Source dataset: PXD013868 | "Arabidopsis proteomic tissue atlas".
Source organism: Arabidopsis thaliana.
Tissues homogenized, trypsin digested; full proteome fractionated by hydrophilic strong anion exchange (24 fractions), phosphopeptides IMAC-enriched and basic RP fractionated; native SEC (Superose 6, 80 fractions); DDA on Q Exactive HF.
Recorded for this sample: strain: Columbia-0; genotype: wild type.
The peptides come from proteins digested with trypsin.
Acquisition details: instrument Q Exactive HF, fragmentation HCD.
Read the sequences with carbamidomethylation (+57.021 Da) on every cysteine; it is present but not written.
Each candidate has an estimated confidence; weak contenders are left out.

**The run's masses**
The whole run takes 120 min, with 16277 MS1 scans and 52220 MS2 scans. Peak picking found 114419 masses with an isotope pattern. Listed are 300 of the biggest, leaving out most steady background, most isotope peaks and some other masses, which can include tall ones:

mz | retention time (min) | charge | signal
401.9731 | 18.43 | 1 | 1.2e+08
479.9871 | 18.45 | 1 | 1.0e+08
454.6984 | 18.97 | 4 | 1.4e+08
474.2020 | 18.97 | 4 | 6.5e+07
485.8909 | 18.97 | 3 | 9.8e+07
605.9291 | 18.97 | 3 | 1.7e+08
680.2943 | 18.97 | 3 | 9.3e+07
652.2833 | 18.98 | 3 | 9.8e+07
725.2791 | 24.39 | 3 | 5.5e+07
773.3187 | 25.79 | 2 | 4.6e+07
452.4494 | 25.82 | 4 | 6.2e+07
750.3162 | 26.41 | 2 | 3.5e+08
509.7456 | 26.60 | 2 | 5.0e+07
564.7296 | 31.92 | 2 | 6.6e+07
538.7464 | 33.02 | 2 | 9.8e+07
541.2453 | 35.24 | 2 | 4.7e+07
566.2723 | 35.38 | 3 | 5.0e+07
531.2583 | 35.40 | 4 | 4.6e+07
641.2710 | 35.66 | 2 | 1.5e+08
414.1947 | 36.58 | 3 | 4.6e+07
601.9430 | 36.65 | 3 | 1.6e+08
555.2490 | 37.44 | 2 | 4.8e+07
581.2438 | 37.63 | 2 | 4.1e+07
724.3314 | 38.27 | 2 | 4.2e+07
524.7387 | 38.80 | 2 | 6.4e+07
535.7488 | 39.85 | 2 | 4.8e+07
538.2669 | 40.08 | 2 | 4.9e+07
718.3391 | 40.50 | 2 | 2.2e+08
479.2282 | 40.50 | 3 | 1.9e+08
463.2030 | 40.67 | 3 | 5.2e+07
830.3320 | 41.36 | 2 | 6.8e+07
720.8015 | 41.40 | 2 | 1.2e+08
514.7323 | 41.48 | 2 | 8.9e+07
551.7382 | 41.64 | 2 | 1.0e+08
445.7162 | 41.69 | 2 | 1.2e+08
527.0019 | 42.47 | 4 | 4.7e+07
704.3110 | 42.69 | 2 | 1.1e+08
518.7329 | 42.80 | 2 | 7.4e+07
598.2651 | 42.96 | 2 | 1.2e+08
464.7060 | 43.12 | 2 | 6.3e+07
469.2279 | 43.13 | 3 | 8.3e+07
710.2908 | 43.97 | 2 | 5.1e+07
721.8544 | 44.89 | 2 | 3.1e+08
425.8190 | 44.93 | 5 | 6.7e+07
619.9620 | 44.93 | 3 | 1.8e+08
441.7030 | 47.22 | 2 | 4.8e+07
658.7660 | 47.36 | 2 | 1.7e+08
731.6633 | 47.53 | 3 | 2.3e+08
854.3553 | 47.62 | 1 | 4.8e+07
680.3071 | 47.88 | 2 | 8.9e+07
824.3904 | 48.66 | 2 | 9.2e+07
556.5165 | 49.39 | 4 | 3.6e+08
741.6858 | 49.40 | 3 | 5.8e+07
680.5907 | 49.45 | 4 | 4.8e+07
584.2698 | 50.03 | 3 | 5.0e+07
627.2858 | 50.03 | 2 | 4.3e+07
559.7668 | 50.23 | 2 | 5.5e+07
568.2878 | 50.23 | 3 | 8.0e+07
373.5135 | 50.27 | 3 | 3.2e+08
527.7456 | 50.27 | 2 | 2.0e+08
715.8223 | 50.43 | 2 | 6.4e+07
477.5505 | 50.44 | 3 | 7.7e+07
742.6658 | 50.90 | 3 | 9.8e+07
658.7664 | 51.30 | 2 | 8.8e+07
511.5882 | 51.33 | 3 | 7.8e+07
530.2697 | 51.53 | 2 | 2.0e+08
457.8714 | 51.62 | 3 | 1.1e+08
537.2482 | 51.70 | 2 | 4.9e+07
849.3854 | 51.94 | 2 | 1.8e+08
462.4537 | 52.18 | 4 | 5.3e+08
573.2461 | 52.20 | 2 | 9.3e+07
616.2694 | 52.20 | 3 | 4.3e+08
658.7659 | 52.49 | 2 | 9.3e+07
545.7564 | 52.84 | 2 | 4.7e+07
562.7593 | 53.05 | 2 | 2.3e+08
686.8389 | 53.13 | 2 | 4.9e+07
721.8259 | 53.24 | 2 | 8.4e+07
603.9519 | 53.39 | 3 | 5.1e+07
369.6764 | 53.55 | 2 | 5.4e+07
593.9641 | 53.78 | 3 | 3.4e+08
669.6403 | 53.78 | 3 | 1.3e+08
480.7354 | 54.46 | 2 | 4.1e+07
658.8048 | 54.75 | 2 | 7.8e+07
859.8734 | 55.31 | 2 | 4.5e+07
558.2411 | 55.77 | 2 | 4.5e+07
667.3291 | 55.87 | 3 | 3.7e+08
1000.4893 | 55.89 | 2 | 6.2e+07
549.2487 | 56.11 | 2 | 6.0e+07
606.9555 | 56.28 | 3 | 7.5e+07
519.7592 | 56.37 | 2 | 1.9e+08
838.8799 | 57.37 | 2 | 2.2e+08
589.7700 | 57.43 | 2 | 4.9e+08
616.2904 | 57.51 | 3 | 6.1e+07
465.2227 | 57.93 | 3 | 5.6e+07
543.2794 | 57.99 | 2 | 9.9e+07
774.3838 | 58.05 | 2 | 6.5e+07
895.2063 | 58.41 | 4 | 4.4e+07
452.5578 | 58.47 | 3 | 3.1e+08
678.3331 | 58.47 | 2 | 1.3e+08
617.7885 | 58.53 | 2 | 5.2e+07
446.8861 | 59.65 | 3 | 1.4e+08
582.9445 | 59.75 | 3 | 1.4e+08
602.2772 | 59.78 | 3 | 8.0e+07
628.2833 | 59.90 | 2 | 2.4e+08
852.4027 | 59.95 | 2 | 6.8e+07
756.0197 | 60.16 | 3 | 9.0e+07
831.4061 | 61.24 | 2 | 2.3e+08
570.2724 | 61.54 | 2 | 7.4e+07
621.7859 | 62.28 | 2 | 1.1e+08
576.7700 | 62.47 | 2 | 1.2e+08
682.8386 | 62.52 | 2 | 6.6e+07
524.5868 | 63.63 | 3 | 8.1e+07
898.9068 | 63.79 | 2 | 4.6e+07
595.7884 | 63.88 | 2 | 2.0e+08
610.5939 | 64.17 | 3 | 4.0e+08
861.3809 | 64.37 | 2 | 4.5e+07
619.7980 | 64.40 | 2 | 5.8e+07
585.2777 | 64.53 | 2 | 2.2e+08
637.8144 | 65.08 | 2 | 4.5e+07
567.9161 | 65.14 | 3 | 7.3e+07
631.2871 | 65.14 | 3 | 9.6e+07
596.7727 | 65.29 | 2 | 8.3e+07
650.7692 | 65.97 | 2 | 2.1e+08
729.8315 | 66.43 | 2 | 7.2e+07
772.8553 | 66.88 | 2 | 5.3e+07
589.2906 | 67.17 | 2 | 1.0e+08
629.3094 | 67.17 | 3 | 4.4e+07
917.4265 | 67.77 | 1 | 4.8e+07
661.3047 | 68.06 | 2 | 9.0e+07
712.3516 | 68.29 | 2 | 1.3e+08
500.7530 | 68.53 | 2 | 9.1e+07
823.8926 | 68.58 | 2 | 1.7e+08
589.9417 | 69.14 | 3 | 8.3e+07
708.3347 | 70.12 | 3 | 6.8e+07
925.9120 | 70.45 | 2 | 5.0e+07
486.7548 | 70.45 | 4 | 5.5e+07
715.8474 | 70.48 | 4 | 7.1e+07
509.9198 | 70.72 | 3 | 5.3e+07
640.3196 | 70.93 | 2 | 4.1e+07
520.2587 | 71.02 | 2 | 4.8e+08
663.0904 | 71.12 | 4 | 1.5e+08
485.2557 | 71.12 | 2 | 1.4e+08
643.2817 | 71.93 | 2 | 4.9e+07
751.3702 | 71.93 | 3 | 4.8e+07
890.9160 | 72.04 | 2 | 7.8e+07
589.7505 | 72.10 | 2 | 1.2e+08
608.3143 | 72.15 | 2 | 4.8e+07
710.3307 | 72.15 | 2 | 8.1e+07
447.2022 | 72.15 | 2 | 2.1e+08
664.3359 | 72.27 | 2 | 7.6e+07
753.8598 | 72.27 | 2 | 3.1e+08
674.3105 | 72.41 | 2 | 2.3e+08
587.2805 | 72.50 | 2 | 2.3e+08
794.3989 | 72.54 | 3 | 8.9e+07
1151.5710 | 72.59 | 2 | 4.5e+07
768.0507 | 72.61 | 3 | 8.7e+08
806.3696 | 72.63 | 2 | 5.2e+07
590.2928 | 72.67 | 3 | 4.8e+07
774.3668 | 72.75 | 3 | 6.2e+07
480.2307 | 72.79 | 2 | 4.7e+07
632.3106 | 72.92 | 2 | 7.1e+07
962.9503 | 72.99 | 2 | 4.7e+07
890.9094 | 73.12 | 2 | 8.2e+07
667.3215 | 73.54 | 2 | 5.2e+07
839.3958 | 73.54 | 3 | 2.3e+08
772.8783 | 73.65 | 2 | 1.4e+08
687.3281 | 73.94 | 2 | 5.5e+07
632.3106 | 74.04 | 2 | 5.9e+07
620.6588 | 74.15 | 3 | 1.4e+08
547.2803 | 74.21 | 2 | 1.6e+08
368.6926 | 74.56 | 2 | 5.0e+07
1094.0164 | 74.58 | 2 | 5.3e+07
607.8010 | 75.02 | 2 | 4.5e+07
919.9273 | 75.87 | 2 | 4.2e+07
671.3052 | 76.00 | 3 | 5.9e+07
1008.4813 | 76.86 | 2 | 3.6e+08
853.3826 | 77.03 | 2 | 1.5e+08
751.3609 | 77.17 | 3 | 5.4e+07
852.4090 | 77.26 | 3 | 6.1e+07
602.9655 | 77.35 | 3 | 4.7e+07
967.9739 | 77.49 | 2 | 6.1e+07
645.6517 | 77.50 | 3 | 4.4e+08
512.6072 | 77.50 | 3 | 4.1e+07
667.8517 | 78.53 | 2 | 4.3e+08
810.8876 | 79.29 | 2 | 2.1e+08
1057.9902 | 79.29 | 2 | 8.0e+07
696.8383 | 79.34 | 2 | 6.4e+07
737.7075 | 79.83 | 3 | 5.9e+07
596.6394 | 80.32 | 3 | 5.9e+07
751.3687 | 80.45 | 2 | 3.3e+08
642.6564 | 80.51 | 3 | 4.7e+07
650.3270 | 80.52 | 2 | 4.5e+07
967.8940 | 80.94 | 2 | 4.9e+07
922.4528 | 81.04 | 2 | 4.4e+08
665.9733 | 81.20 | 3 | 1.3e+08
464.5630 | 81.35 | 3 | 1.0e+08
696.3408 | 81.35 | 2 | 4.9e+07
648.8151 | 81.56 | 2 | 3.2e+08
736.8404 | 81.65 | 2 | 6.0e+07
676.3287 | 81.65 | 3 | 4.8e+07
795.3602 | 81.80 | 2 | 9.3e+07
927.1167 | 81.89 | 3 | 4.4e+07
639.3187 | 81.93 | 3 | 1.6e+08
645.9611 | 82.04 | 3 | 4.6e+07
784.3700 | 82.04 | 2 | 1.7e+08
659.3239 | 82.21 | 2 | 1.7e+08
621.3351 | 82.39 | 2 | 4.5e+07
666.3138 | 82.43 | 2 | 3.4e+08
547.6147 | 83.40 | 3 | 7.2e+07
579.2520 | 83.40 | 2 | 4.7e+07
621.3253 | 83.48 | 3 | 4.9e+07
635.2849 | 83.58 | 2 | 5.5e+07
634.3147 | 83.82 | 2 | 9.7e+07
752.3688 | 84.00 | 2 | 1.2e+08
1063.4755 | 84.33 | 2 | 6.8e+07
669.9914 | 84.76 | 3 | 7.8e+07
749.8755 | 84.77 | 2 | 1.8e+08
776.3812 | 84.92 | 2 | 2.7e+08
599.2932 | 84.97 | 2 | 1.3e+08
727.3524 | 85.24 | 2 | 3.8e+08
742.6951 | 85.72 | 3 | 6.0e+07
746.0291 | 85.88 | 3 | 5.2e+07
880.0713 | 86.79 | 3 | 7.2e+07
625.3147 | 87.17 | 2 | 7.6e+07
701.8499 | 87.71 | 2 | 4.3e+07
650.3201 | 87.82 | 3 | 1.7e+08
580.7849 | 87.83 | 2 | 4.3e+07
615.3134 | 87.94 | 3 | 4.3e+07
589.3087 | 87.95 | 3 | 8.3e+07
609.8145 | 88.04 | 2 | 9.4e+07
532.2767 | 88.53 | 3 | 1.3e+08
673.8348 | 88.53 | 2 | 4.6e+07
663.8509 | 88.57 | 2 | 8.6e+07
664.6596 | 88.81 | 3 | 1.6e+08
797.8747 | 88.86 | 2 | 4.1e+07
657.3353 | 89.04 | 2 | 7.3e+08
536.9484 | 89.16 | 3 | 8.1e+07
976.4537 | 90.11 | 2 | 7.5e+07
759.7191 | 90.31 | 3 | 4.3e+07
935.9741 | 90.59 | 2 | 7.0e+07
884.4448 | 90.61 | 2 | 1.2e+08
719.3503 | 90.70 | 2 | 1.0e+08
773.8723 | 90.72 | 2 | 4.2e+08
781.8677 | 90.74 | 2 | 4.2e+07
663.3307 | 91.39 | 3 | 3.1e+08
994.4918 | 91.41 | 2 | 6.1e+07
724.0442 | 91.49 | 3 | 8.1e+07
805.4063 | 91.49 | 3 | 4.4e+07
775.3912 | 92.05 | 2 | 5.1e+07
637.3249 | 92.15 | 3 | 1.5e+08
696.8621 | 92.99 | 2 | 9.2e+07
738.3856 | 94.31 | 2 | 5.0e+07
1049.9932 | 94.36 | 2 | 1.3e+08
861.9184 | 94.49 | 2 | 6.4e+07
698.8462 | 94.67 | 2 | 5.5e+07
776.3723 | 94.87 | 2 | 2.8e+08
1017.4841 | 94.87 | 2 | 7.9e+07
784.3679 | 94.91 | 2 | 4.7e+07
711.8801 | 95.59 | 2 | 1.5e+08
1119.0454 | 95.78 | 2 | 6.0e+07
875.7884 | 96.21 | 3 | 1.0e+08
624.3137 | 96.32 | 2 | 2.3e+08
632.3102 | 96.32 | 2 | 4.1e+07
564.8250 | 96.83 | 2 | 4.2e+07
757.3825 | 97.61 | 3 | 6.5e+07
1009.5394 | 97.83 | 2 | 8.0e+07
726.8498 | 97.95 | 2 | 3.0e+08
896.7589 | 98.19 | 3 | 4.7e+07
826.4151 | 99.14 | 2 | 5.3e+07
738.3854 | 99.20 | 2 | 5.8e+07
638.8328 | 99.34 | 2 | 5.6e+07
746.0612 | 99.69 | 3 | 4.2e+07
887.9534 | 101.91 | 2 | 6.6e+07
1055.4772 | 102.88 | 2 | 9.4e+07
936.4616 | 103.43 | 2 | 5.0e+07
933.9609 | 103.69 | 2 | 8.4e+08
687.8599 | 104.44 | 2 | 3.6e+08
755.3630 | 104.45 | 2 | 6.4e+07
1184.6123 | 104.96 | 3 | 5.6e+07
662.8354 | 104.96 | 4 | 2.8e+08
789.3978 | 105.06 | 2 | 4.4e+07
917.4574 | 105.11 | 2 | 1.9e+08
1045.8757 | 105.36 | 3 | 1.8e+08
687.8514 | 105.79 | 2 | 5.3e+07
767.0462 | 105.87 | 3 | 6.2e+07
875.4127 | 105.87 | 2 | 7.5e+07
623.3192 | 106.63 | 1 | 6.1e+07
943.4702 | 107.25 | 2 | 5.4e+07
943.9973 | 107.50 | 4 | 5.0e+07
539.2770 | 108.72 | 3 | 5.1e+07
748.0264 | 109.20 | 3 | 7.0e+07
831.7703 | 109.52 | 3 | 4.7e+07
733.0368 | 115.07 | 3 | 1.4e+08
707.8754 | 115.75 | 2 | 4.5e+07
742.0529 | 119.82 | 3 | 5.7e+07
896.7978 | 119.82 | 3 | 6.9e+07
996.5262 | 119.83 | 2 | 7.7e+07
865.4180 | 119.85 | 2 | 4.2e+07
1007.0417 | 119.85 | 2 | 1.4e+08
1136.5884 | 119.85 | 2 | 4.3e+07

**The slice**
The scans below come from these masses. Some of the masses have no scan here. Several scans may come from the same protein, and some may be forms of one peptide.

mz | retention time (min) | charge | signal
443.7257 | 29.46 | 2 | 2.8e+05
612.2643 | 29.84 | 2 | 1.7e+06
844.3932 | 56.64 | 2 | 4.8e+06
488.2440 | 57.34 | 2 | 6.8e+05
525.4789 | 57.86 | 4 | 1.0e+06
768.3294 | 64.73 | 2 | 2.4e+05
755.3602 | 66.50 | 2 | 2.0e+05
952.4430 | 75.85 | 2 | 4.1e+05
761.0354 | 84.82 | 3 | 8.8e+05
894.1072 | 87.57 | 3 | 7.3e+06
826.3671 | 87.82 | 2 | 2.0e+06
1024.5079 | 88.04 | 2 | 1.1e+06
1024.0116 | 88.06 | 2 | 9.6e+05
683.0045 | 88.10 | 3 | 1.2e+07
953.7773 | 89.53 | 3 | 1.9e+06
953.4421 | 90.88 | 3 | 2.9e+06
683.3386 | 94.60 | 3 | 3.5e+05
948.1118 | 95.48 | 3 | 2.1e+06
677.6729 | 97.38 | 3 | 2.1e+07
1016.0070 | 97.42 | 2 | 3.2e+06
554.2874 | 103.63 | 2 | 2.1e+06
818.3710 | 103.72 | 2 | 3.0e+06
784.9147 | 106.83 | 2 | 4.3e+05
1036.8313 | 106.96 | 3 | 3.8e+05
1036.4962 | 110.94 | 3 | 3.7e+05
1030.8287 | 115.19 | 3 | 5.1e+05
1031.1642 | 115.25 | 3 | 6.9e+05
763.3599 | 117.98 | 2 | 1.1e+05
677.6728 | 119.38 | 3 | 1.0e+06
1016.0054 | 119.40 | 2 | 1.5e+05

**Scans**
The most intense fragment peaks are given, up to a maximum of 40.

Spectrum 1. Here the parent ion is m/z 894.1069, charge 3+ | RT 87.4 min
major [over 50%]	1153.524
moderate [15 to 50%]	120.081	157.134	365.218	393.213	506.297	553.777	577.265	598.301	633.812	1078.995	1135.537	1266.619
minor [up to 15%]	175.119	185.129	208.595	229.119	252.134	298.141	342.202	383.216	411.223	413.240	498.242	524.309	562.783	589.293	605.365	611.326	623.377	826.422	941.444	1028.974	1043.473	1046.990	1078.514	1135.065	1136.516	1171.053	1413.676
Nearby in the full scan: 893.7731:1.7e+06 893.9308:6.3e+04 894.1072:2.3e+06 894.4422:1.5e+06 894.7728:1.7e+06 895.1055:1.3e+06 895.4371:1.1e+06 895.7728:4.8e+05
Best match: EPAILVDDNTGAAFLPDDSQLDAHR
Est. probability: 0.45
Could also be: EPAILVNDNTGAAFLPDDSQLDAHR at M+1, 0.45
Different peptides fit this precursor.
What each peak is under the best match:
- 120.081: imm F
- 157.134: internal AI-28
- 175.119: y1
- 185.129: internal AI
- 229.119: internal LD
- 298.141: b3
- 383.216: y3
- 393.213: b4-18
- 411.223: b4
- 498.242: y4
- 506.297: b5-18
- 524.309: b5
- 577.265: y10^2+
- 605.365: b6-18
- 611.326: y5
- 623.377: b6
- 633.812: y11^2+
- 826.422: y7
- 941.444: y8
- 1078.995: y20^2+
- 1135.537: y21^2+
- 1153.524: y10
- 1266.619: y11
- 1413.676: y12

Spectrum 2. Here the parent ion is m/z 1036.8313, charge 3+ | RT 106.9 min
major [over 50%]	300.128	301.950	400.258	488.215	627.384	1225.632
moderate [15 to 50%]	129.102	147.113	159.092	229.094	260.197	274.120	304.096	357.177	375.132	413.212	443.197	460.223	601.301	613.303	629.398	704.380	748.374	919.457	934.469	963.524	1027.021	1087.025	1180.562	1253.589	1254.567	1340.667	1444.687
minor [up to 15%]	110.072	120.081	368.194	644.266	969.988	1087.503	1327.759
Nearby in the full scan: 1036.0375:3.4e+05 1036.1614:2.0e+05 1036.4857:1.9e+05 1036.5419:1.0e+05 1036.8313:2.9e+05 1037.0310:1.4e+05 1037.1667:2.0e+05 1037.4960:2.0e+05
Best match: MGDALLFWSM[Oxidation]TPDATLDPSSLHGGCAVIK at M+2
Est. probability: 0.85
Could also be: anything else, 0.15
What each peak is:
- 110.072: imm H
- 120.081: imm F
- 129.102: y1-18
- 147.113: y1
- 159.092: imm W
- 260.197: y2
- 274.120: internal WS
- 304.096: b3
- 357.177: internal GDAL
- 375.132: b4
- 460.223: a5
- 488.215: b5
- 601.301: b6
- 704.380: y7
- 748.374: b7
- 919.457: y18^2+
- 969.988: y19^2+
- 1087.025: y21^2+
- 1225.632: y12
- 1253.589: y23^2+
- 1340.667: y13

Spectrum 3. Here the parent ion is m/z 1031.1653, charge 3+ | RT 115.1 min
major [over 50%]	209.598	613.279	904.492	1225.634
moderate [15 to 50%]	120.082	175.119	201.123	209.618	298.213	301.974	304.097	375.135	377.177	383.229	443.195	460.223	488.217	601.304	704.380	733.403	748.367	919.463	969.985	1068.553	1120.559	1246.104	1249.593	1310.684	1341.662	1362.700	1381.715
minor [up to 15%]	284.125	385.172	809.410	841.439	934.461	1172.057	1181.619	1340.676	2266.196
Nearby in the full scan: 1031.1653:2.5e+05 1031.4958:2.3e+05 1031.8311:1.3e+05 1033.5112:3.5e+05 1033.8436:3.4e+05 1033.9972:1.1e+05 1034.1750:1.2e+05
Best match: MGDALLFWSMTPDATLDPSSLHGGCAVIK at M+1
Est. probability: 0.90
What each peak is:
- 120.082: imm F
- 284.125: internal PDA
- 298.213: internal ALL
- 304.097: b3
- 375.135: b4
- 385.172: internal TPDA
- 460.223: a5
- 488.217: b5
- 601.304: b6
- 704.380: y7
- 748.367: b7
- 841.439: y8
- 919.463: y18^2+
- 934.461: b8
- 969.985: y19^2+
- 1172.057: y22^2+
- 1225.634: y12
- 1340.676: y13

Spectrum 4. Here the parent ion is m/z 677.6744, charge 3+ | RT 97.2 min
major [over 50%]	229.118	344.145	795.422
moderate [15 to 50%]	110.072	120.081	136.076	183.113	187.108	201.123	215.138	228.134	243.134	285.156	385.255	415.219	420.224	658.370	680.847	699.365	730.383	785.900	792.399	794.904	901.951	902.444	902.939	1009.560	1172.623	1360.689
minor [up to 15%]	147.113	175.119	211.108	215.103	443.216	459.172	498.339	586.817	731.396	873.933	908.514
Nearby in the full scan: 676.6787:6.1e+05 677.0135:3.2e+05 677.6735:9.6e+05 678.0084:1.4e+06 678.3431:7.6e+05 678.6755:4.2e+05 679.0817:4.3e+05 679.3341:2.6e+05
Best match: LDDVEVGMYTLHCLPLR
Est. probability: 0.99
What each peak is:
- 110.072: imm H
- 136.076: imm Y
- 175.119: y1
- 187.108: internal DV-28
- 201.123: a2
- 211.108: b2-18
- 215.103: internal DV
- 215.138: internal TL
- 229.118: b2
- 344.145: b3
- 385.255: y3
- 415.219: a4
- 443.216: b4
- 459.172: internal DDVE
- 498.339: y4
- 586.817: y9^2+
- 658.370: y5
- 680.847: y11^2+
- 730.383: y12^2+
- 785.900: y13-18^2+
- 794.904: y13^2+
- 795.422: y6
- 901.951: y15^2+
- 908.514: y7
- 1009.560: y8
- 1172.623: y9
- 1360.689: y11

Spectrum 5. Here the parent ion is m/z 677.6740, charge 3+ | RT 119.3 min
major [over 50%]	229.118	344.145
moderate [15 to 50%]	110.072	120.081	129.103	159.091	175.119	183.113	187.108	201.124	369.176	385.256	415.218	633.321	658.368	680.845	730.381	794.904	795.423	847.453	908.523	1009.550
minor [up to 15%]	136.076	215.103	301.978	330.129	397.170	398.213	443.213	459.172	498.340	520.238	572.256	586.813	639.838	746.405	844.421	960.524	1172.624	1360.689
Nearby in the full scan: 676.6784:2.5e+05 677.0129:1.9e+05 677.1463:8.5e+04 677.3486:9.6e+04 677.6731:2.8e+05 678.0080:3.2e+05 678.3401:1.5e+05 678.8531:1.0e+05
Same precursor as scan 4, but 22 min later. Recurring here: scan 4's y7, y8, y9, y9^2+, y11, y11^2+, y12^2+ and y13^2+.
Best match: LDDVEVGMYTLHCLPLR
Est. probability: 0.99
What each peak is:
- 110.072: imm H
- 136.076: imm Y
- 175.119: y1
- 187.108: internal DV-28
- 201.124: a2
- 215.103: internal DV
- 229.118: b2
- 330.129: internal DDV
- 344.145: b3
- 385.256: y3
- 398.213: y6^2+
- 415.218: a4
- 443.213: b4
- 459.172: internal DDVE
- 498.340: y4
- 572.256: b5
- 586.813: y9^2+
- 658.368: y5
- 680.845: y11^2+
- 730.381: y12^2+
- 794.904: y13^2+
- 795.423: y6
- 908.523: y7
- 1009.550: y8
- 1172.624: y9
- 1360.689: y11

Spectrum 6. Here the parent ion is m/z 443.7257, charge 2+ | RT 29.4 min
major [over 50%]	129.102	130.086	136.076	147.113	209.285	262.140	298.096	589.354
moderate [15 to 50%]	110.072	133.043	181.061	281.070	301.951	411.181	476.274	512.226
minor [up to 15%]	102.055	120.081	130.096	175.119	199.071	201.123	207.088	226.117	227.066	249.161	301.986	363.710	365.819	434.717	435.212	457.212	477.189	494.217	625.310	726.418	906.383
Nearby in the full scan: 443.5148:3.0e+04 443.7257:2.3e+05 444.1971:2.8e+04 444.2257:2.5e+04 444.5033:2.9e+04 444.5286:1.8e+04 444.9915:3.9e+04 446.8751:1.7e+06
Best match: CHLTIDK
Est. probability: 0.99
What each peak is:
- 110.072: imm H
- 129.102: y1-18
- 130.086: y1-17
- 133.043: a1
- 147.113: y1
- 262.140: y2
- 298.096: b2
- 363.710: y6^2+
- 411.181: b3
- 434.717: prec-18^2+
- 435.212: prec-17^2+
- 476.274: y4
- 494.217: b4-18
- 512.226: b4
- 589.354: y5
- 625.310: b5
- 726.418: y6

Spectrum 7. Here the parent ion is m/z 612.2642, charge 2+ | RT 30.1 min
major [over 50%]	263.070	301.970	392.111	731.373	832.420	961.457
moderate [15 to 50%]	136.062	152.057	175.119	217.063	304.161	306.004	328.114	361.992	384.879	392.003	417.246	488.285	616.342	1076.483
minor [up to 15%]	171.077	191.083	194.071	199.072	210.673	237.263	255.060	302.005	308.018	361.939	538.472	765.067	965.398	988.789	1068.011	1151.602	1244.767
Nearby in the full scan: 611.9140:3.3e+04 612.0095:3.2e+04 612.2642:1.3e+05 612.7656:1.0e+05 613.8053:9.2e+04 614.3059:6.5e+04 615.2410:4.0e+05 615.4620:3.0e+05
Best match: M[Oxidation]DETDQAIER
Est. probability: 0.99
What each peak is:
- 175.119: y1
- 199.072: b2-64
- 263.070: b2
- 304.161: y2
- 328.114: b3-64
- 392.111: b3
- 417.246: y3
- 488.285: y4
- 616.342: y5
- 731.373: y6
- 832.420: y7
- 961.457: y8
- 1076.483: y9

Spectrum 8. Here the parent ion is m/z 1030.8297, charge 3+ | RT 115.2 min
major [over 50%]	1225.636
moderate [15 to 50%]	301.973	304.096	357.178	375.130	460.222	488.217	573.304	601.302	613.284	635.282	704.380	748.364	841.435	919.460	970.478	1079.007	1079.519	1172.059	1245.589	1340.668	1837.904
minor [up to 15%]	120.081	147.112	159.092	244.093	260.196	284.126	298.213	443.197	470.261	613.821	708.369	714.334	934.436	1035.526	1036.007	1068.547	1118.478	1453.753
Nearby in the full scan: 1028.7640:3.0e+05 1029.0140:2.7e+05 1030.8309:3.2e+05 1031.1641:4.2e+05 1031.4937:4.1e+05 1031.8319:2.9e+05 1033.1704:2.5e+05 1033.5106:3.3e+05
Best match: MGDALLFWSMTPDATLDPSSLHGGCAVIK
Est. probability: 0.99
What each peak is:
- 120.081: imm F
- 147.112: y1
- 159.092: imm W
- 244.093: internal GDA
- 260.196: y2
- 284.126: internal PDA
- 298.213: internal ALL
- 304.096: b3
- 357.178: internal GDAL
- 375.130: b4
- 460.222: a5
- 488.217: b5
- 573.304: y5-17
- 601.302: b6
- 613.284: internal PDATLD
- 704.380: y7
- 748.364: b7
- 841.435: y8
- 919.460: y18^2+
- 934.436: b8
- 1079.007: y21^2+
- 1172.059: y22^2+
- 1225.636: y12
- 1245.589: y23^2+
- 1340.668: y13
- 1453.753: y14
- 1837.904: y18

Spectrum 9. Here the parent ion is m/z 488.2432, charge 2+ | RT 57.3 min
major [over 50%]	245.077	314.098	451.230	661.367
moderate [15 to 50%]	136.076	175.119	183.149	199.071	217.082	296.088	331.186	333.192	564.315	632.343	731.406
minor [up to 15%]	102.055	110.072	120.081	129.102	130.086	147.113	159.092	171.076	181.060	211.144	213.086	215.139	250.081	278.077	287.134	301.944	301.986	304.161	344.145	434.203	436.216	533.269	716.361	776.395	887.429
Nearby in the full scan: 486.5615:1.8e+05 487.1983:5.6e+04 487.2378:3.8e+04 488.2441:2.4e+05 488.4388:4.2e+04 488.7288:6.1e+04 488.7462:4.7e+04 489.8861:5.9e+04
Best match: DEVVAEWK
Est. probability: 0.99
What each peak is:
- 102.055: imm E
- 129.102: y1-18
- 130.086: y1-17
- 147.113: y1
- 159.092: imm W
- 217.082: a2
- 245.077: b2
- 333.192: y2
- 344.145: b3
- 533.269: y4
- 632.343: y5
- 731.406: y6

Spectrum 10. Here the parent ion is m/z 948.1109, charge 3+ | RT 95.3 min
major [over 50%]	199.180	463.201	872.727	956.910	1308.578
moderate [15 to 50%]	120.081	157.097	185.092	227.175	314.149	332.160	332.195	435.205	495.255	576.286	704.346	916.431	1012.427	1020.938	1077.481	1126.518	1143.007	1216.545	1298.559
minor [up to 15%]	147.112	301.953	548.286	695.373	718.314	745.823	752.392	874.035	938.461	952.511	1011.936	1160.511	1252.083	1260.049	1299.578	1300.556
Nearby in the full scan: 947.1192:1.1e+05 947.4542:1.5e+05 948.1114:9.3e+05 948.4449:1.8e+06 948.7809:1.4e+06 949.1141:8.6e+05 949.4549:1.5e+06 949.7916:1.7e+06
Best match: IIPSFMLQGGDFTHGNGMGGESIYGEK
Est. probability: 0.90
What each peak is:
- 120.081: imm F
- 147.112: y1
- 157.097: internal PS-28
- 185.092: internal PS
- 199.180: a2
- 227.175: b2
- 314.149: internal PSF-18
- 332.160: internal PSF
- 463.201: internal PSFM
- 576.286: internal PSFML
- 704.346: internal PSFMLQ
- 718.314: y14^2+
- 956.910: y19^2+
- 1011.936: y20-18^2+
- 1012.427: y20-17^2+
- 1020.938: y20^2+
- 1077.481: y21^2+
- 1143.007: y22^2+
- 1216.545: y23^2+
- 1260.049: y24^2+
- 1298.559: y13
- 1299.578: y25-18^2+
- 1308.578: y25^2+

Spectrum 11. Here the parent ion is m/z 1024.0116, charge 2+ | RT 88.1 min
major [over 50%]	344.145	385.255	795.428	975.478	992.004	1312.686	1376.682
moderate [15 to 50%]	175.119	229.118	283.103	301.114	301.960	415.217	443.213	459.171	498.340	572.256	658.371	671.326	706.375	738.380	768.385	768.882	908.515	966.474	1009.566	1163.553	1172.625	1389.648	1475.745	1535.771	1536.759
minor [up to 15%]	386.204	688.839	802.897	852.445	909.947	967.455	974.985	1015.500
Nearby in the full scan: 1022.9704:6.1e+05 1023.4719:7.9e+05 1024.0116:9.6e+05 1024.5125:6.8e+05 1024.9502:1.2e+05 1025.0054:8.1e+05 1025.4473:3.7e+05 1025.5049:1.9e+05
Against scan 4, this peptide measures about 16.01 Da heavier. Recurring here: that scan's y1, y3, y4, y5, y6, y7, y8 and y9. Shifted by that mass, divided by the ion's charge: that scan's y11 to 1376.682, y11^2+ to 688.839, y12^2+ to 738.380, y13^2+ to 802.897, y15^2+ to 909.947.
Best match: LDDVEVGM[Oxidation]YTLHCLPLR
Est. probability: 0.90
What each peak is:
- 175.119: y1
- 229.118: b2
- 344.145: b3
- 385.255: y3
- 415.217: a4
- 443.213: b4
- 459.171: internal DDVE
- 498.340: y4
- 572.256: b5
- 658.371: y5
- 671.326: b6
- 688.839: y11^2+
- 706.375: y12-64^2+
- 738.380: y12^2+
- 795.428: y6
- 802.897: y13^2+
- 852.445: y14^2+
- 908.515: y7
- 909.947: y15^2+
- 967.455: y16^2+
- 992.004: prec-64^2+
- 1009.566: y8
- 1015.500: prec-17^2+
- 1172.625: y9
- 1312.686: y11-64
- 1376.682: y11
- 1389.648: b12
- 1475.745: y12

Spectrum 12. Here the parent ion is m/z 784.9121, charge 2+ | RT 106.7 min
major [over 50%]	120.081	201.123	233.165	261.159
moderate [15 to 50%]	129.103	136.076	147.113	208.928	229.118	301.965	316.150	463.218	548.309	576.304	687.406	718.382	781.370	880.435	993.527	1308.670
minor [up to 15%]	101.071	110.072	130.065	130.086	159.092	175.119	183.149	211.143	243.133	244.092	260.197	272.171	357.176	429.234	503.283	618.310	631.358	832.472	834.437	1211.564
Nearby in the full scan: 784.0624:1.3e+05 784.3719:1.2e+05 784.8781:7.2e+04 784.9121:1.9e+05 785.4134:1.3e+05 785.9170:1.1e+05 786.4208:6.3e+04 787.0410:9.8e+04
Best match: FLSDIIVYDIENK
Est. probability: 0.99
What each peak is:
- 120.081: imm F
- 129.103: y1-18
- 130.086: y1-17
- 136.076: imm Y
- 147.113: y1
- 201.123: internal LS
- 229.118: internal DI
- 233.165: a2
- 243.133: internal IE
- 244.092: internal EN
- 261.159: b2
- 316.150: internal LSD
- 357.176: internal IEN
- 429.234: internal LSDI
- 463.218: b4
- 503.283: y4
- 548.309: a5
- 576.304: b5
- 618.310: y5
- 781.370: y6
- 880.435: y7
- 993.527: y8
- 1308.670: b11

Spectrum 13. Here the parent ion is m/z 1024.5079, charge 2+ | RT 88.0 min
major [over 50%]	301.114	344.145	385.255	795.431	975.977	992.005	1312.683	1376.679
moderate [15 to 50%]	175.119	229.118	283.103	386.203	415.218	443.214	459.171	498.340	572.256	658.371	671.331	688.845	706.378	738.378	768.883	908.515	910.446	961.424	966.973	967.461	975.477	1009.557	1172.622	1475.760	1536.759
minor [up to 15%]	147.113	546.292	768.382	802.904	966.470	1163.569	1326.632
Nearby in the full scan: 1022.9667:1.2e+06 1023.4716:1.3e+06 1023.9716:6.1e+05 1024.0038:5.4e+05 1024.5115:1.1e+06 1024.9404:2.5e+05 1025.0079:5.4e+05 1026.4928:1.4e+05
Best match: LDDVEVGM[Oxidation]YTLHCLPLR at M+1
Est. probability: 0.99
What each peak is:
- 175.119: y1
- 229.118: b2
- 344.145: b3
- 385.255: y3
- 415.218: a4
- 443.214: b4
- 459.171: internal DDVE
- 498.340: y4
- 572.256: b5
- 658.371: y5
- 671.331: b6
- 688.845: y11^2+
- 706.378: y12-64^2+
- 738.378: y12^2+
- 795.431: y6
- 802.904: y13^2+
- 908.515: y7
- 967.461: y16^2+
- 992.005: prec-64^2+
- 1009.557: y8
- 1172.622: y9
- 1312.683: y11-64
- 1376.679: y11
- 1475.760: y12

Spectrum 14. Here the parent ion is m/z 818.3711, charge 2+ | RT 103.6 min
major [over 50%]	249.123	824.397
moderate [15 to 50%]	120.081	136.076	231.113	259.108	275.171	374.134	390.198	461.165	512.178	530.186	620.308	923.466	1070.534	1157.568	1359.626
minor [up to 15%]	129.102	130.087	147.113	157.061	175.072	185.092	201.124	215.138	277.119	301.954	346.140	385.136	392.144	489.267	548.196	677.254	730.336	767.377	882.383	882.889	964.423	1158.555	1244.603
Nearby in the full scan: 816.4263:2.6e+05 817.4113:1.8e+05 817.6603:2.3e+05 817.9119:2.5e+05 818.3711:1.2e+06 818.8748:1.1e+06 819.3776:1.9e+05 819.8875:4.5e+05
Best match: EFDSSFVGFMVDGAK
Est. probability: 0.99
What each peak is:
- 120.081: imm F
- 129.102: y1-18
- 130.087: y1-17
- 147.113: y1
- 157.061: internal SS-18
- 175.072: internal SS
- 201.124: y2-17
- 249.123: a2
- 259.108: b2-18
- 275.171: y3
- 277.119: b2
- 374.134: b3-18
- 390.198: y4
- 392.144: b3
- 461.165: b4-18
- 489.267: y5
- 548.196: b5-18
- 620.308: y6
- 767.377: y7
- 824.397: y8
- 923.466: y9
- 1070.534: y10
- 1157.568: y11
- 1244.603: y12
- 1359.626: y13

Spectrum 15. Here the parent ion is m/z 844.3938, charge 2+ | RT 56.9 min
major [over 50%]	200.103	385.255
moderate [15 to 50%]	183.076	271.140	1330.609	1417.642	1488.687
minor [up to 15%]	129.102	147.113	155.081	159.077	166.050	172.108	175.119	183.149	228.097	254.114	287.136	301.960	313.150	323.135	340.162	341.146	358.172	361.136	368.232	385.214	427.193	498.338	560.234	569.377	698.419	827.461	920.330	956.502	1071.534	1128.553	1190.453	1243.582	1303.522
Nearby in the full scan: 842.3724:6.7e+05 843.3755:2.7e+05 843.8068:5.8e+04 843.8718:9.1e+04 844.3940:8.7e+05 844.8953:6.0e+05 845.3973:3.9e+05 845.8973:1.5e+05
Best match: AQASSDGDEEEAIPLR
Est. probability: 0.99
What each peak is:
- 159.077: internal AS
- 172.108: a2
- 175.119: y1
- 183.076: b2-17
- 200.103: b2
- 254.114: b3-17
- 271.140: b3
- 287.136: internal QAS
- 340.162: b4-18
- 341.146: b4-17
- 358.172: b4
- 361.136: internal ASSD
- 368.232: y3-17
- 385.255: y3
- 427.193: b5-18
- 498.338: y4
- 560.234: b6
- 569.377: y5
- 698.419: y6
- 827.461: y7
- 956.502: y8
- 1071.534: y9
- 1128.553: y10
- 1190.453: b12
- 1243.582: y11
- 1303.522: b13
- 1330.609: y12
- 1417.642: y13
- 1488.687: y14

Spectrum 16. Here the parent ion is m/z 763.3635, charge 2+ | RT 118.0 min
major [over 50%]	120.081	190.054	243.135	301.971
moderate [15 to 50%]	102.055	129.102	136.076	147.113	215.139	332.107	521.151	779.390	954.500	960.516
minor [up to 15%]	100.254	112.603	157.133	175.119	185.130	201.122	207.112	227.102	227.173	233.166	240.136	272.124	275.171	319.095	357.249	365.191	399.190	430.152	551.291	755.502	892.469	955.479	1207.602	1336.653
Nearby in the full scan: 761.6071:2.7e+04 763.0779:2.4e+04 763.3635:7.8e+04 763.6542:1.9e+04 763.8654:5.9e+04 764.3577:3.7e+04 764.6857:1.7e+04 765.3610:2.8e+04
Best match: [Acetyl]-M[Oxidation]ESDLIDLFEGAK
Est. probability: 0.90
What each peak is:
- 102.055: imm E
- 120.081: imm F
- 129.102: y1-18
- 147.113: y1
- 190.054: b1
- 201.122: y2-17
- 275.171: y3
- 319.095: b2
- 332.107: internal ESD
- 521.151: b4
- 551.291: y5
- 779.390: y7
- 892.469: y8
- 1207.602: y11
- 1336.653: y12

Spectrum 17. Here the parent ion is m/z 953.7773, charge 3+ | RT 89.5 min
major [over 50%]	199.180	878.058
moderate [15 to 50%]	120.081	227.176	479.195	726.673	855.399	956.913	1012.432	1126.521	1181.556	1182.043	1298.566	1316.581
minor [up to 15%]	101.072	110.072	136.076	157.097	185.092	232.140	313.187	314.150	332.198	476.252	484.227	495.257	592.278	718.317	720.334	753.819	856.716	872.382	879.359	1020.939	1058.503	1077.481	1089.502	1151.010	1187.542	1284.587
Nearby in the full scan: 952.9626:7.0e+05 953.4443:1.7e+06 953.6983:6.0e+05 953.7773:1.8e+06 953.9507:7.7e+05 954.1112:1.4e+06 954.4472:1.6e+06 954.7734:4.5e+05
Best match: IIPSFM[Oxidation]LQGGDFTHGNGMGGESIYGEK at M+1
Est. probability: 0.90
What each peak is:
- 101.072: imm Q
- 110.072: imm H
- 120.081: imm F
- 136.076: imm Y
- 157.097: internal PS-28
- 185.092: internal PS
- 199.180: a2
- 227.176: b2
- 479.195: internal PSFM[Oxidation]
- 592.278: internal PSFM[Oxidation]L
- 718.317: y14^2+
- 720.334: internal PSFM[Oxidation]LQ
- 878.058: y25^3+
- 956.913: y19^2+
- 1012.432: y20-17^2+
- 1020.939: y20^2+
- 1077.481: y21^2+
- 1151.010: y22^2+
- 1182.043: b23^2+
- 1298.566: y13
- 1316.581: y25^2+

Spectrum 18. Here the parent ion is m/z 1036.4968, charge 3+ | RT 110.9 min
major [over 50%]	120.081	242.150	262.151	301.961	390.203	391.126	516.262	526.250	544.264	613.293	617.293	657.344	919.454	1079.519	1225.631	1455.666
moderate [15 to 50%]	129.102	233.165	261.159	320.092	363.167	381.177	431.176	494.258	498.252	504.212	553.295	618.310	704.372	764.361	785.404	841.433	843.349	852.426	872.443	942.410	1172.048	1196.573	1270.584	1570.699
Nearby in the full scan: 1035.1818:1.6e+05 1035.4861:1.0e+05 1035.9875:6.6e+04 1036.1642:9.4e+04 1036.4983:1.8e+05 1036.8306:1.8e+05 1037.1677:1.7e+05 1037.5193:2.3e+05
Best match: M[Oxidation]GDALLFWSMTPDATLDPSSLHGGCAVIK at M+1
Est. probability: 0.90
What each peak is:
- 120.081: imm F
- 129.102: y1-18
- 320.092: b3
- 391.126: b4
- 498.252: internal PDATL
- 504.212: b5
- 553.295: b6-64
- 617.293: b6
- 704.372: y7
- 764.361: b7
- 841.433: y8
- 919.454: y18^2+
- 1172.048: y22^2+
- 1225.631: y12

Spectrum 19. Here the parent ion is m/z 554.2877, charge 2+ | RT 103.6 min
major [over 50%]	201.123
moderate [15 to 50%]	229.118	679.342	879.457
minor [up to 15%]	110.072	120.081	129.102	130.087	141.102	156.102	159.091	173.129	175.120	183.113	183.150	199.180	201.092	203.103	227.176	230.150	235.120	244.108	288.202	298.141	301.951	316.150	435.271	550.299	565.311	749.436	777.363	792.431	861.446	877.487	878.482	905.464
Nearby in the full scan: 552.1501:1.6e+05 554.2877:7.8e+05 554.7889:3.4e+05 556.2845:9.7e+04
Best match: DISLEDFIR
Est. probability: 0.99
What each peak is:
- 120.081: imm F
- 175.120: y1
- 201.123: a2
- 229.118: b2
- 288.202: y2
- 298.141: b3-18
- 316.150: b3
- 435.271: y3
- 550.299: y4
- 679.342: y5
- 792.431: y6
- 861.446: y7-18
- 879.457: y7

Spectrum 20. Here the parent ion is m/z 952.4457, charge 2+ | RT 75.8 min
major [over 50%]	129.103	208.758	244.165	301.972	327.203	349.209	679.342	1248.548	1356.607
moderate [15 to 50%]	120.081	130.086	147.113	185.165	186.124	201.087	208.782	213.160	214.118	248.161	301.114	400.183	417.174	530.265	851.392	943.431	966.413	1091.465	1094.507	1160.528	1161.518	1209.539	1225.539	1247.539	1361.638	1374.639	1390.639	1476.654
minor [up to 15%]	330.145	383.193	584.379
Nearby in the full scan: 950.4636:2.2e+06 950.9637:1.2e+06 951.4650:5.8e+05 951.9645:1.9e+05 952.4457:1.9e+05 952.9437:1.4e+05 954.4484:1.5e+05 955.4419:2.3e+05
Best match: EAFSLFDKDGDGCITTK
Est. probability: 0.99
What each peak is:
- 120.081: imm F
- 129.103: y1-18
- 130.086: y1-17
- 147.113: y1
- 201.087: b2
- 248.161: y2
- 330.145: b3-18
- 349.209: y3
- 417.174: b4-18
- 530.265: b5-18
- 679.342: y6
- 851.392: y8
- 943.431: prec-18^2+
- 966.413: y9
- 1094.507: y10
- 1209.539: y11
- 1225.539: b11
- 1356.607: y12

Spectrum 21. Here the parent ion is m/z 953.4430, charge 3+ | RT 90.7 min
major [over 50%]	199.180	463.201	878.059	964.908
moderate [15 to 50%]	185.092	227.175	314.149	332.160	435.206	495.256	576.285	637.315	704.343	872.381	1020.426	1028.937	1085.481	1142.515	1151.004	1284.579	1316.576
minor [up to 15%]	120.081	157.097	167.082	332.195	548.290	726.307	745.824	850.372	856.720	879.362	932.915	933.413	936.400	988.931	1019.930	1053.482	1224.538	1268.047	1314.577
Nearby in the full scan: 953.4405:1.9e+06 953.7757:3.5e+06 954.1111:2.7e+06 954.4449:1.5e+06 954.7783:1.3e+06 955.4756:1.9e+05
Relative to scan 10, the neutral mass is about 16.00 Da heavier. Shared peaks include scan 10's b2. Moved by the same mass, divided by the ion's charge: scan 10's y13 to 1314.577, y14^2+ to 726.307, y19^2+ to 964.908, y20^2+ to 1028.937, y21^2+ to 1085.481.
Best match: IIPSFMLQGGDFTHGNGM[Oxidation]GGESIYGEK
Est. probability: 0.90
What each peak is:
- 120.081: imm F
- 157.097: internal PS-28
- 167.082: internal PS-18
- 185.092: internal PS
- 199.180: a2
- 227.175: b2
- 314.149: internal PSF-18
- 332.160: internal PSF
- 463.201: internal PSFM
- 576.285: internal PSFML
- 704.343: internal PSFMLQ
- 726.307: y14^2+
- 850.372: y16^2+
- 878.059: y25^3+
- 932.915: y19-64^2+
- 933.413: y19-64^2+ isotope
- 936.400: y18^2+
- 964.908: y19^2+
- 1019.930: y20-18^2+
- 1020.426: y20-17^2+
- 1028.937: y20^2+
- 1053.482: y21-64^2+
- 1085.481: y21^2+
- 1151.004: y22^2+
- 1224.538: y23^2+
- 1268.047: y24^2+
- 1284.579: y25-64^2+
- 1314.577: y13
- 1316.576: y25^2+

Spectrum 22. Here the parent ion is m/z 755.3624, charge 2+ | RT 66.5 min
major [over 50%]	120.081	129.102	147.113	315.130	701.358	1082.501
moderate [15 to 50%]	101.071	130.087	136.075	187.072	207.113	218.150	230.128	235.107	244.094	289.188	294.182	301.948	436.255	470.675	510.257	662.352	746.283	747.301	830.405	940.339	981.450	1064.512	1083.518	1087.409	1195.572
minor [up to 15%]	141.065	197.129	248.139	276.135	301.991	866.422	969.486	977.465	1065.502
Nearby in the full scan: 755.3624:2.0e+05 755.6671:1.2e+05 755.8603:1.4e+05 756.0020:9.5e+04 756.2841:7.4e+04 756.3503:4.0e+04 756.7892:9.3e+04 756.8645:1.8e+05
Best match: ADQLTDDQISEFK
Est. probability: 0.90
What each peak is:
- 101.071: imm Q
- 120.081: imm F
- 129.102: y1-18
- 130.087: y1-17
- 147.113: y1
- 187.072: b2
- 244.094: internal DQ
- 294.182: y2
- 315.130: b3
- 510.257: y4
- 866.422: y7
- 981.450: y8
- 1082.501: y9
- 1195.572: y10

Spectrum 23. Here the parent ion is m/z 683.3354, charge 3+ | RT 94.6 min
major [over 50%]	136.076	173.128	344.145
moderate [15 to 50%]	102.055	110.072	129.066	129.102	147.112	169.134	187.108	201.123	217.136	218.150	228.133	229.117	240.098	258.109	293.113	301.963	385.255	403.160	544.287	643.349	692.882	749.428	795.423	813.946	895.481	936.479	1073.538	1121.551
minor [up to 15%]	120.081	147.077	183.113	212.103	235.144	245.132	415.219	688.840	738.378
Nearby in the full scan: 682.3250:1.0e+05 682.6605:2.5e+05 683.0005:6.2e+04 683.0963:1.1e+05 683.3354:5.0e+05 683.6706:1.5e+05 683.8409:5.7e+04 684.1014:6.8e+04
Best match: LDDVEVGM[Oxidation]YTLHCLPLR at M+1
Est. probability: 0.70
Could also be: anything else, 0.30
What each peak is:
- 102.055: imm E
- 110.072: imm H
- 136.076: imm Y
- 201.123: a2
- 229.117: b2
- 344.145: b3
- 385.255: y3
- 688.840: y11^2+
- 738.378: y12^2+
- 795.423: y6

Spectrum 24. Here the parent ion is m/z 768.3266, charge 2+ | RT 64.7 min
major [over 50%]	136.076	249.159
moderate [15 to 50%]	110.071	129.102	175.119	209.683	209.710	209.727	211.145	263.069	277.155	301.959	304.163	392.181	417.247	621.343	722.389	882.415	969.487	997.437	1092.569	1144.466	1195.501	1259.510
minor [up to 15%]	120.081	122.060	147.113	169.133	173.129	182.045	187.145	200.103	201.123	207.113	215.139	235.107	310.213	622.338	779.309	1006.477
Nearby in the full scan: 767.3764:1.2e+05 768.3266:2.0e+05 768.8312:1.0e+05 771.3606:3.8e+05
Best match: LYDM[Oxidation]DCTGFIER
Est. probability: 0.99
What each peak is:
- 120.081: imm F
- 136.076: imm Y
- 175.119: y1
- 249.159: a2
- 263.069: internal DM[Oxidation]
- 277.155: b2
- 304.163: y2
- 392.181: b3
- 417.247: y3
- 621.343: y5
- 722.389: y6
- 882.415: y7
- 997.437: y8
- 1144.466: y9
- 1195.501: y10-64
- 1259.510: y10

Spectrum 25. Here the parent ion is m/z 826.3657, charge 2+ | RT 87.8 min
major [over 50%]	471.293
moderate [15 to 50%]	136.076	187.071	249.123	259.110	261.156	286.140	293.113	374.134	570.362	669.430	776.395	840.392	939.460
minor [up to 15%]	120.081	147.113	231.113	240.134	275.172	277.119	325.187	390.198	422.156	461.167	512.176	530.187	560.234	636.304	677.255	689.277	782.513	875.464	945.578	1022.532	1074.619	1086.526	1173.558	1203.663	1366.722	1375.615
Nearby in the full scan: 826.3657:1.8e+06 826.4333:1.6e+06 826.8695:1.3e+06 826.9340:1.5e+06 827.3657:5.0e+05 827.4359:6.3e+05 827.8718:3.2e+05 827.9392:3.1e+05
Compared with scan 14, the neutral mass is about 15.99 Da heavier. Shared peaks include scan 14's b2, y1, y3 and y4. Shifted by that mass: that scan's y6 to 636.304, y8 to 840.392, y9 to 939.460, y10 to 1086.526, y11 to 1173.558.
Best match: EFDSSFVGFM[Oxidation]VDGAK
Est. probability: 0.99
What each peak is:
- 120.081: imm F
- 147.113: y1
- 249.123: a2
- 259.110: b2-18
- 275.172: y3
- 277.119: b2
- 374.134: b3-18
- 390.198: y4
- 461.167: b4-18
- 636.304: y6
- 776.395: y8-64
- 840.392: y8
- 875.464: y9-64
- 939.460: y9
- 1022.532: y10-64
- 1086.526: y10
- 1173.558: y11
- 1375.615: y13
Looks chimeric with: EGVYEEYIVVPINK (2+, m/z 826.43): b2 187.071, y2 261.156, b3 286.140, y4 471.293, y5 570.362, y6 669.430, y7 782.513, y8 945.578, y9 1074.619, y10 1203.663, y11 1366.722

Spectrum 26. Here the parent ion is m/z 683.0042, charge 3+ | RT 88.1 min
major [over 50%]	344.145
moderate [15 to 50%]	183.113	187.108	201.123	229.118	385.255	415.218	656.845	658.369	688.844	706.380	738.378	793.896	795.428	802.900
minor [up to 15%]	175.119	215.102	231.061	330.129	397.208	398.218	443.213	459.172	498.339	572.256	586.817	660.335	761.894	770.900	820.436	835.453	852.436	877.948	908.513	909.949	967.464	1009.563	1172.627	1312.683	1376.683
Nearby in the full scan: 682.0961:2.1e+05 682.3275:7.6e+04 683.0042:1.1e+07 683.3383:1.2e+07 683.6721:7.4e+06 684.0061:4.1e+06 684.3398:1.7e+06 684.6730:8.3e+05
The same neutral mass as scan 11, at another charge and at about the same time. The peaks in common include that scan's y9, y11, y11^2+, y12^2+, y13^2+, y14^2+, y15^2+ and y16^2+.
Best match: LDDVEVGM[Oxidation]YTLHCLPLR
Est. probability: 0.99
What each peak is:
- 175.119: y1
- 187.108: internal DV-28
- 201.123: a2
- 215.102: internal DV
- 229.118: b2
- 231.061: internal DD
- 330.129: internal DDV
- 344.145: b3
- 385.255: y3
- 398.218: y6^2+
- 415.218: a4
- 443.213: b4
- 459.172: internal DDVE
- 498.339: y4
- 572.256: b5
- 586.817: y9^2+
- 656.845: y11-64^2+
- 658.369: y5
- 660.335: y10^2+
- 688.844: y11^2+
- 706.380: y12-64^2+
- 738.378: y12^2+
- 770.900: y13-64^2+
- 793.896: y13-18^2+
- 795.428: y6
- 802.900: y13^2+
- 820.436: y14-64^2+
- 852.436: y14^2+
- 877.948: y15-64^2+
- 908.513: y7
- 909.949: y15^2+
- 967.464: y16^2+
- 1009.563: y8
- 1172.627: y9
- 1312.683: y11-64
- 1376.683: y11

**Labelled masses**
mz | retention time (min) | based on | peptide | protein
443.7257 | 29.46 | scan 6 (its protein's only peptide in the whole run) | CHLTIDK | LCR25 (rests on one peptide)
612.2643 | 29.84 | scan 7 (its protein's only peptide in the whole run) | M[Oxidation]DETDQAIER | NPSN12 (or a close relative) (rests on one peptide)
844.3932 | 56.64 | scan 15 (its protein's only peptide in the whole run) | AQASSDGDEEEAIPLR | At5g16150 (rests on one peptide)
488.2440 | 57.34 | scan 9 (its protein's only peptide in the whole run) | DEVVAEWK | SGR1 (rests on one peptide)
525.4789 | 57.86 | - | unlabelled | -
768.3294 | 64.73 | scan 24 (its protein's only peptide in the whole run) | LYDM[Oxidation]DCTGFIER | CBL9 (rests on one peptide)
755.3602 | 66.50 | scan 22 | ADQLTDDQISEFK | CAM2 (or a close relative)
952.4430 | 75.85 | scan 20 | EAFSLFDKDGDGCITTK | CAM2 (or a close relative)
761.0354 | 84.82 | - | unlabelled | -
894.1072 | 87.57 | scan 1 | EPAILVDDNTGAAFLPDDSQLDAHR (only a guess) | FAD-dependent oxidoreductase domain-containing protein 1 (A0A178UK30), if the peptide is right
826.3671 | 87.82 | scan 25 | EFDSSFVGFM[Oxidation]VDGAK | CYCLASE3
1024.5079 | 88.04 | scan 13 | LDDVEVGM[Oxidation]YTLHCLPLR at M+1 | CYCLASE3
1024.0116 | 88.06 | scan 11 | LDDVEVGM[Oxidation]YTLHCLPLR | CYCLASE3
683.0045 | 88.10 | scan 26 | LDDVEVGM[Oxidation]YTLHCLPLR | CYCLASE3
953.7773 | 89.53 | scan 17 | IIPSFM[Oxidation]LQGGDFTHGNGMGGESIYGEK at M+1 | CYP20-1
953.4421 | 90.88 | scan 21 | IIPSFMLQGGDFTHGNGM[Oxidation]GGESIYGEK | CYP20-1
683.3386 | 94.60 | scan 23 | LDDVEVGM[Oxidation]YTLHCLPLR at M+1 (uncertain) | CYCLASE3, if the peptide is right
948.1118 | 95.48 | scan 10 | IIPSFMLQGGDFTHGNGMGGESIYGEK | CYP20-1
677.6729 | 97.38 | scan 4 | LDDVEVGMYTLHCLPLR | CYCLASE3
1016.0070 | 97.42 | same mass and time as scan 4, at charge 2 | LDDVEVGMYTLHCLPLR | CYCLASE3
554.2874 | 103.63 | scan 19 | DISLEDFIR | FAD-dependent oxidoreductase domain-containing protein 1 (A0A178UK30)
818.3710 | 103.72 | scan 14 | EFDSSFVGFMVDGAK | CYCLASE3
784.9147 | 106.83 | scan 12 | FLSDIIVYDIENK | Galactose oxidase/kelch repeat superfamily protein (A0A178VRJ0)
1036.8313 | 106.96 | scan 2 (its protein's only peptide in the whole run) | MGDALLFWSM[Oxidation]TPDATLDPSSLHGGCAVIK at M+2 | P4H10 (rests on one peptide)
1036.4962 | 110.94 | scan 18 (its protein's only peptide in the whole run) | M[Oxidation]GDALLFWSMTPDATLDPSSLHGGCAVIK at M+1 | P4H10 (rests on one peptide)
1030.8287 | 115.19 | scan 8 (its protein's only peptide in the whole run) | MGDALLFWSMTPDATLDPSSLHGGCAVIK | P4H10 (rests on one peptide)
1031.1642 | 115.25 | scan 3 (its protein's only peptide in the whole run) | MGDALLFWSMTPDATLDPSSLHGGCAVIK at M+1 | P4H10 (rests on one peptide)
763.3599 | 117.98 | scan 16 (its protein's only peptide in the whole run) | [Acetyl]-M[Oxidation]ESDLIDLFEGAK | hypothetical protein (A0A7G2ECK2) (rests on one peptide)
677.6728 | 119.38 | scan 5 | LDDVEVGMYTLHCLPLR | CYCLASE3
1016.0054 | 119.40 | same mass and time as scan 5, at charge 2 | LDDVEVGMYTLHCLPLR | CYCLASE3

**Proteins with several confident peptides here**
- Scans 4, 5, 11, 13, 14, 25 and 26: 2 peptides of Cyclase-like protein 3 (CYCLASE3, Q94LA9). These scans cover residues 181-195 and 240-256 of its 271 residues. Scan 23 may belong here too.
- Scans 20 and 22: 2 peptides of Calmodulin-2 (CAM2, P0DH97). These scans cover residues 2-31 of its 149 residues. Each could also come from a close relative.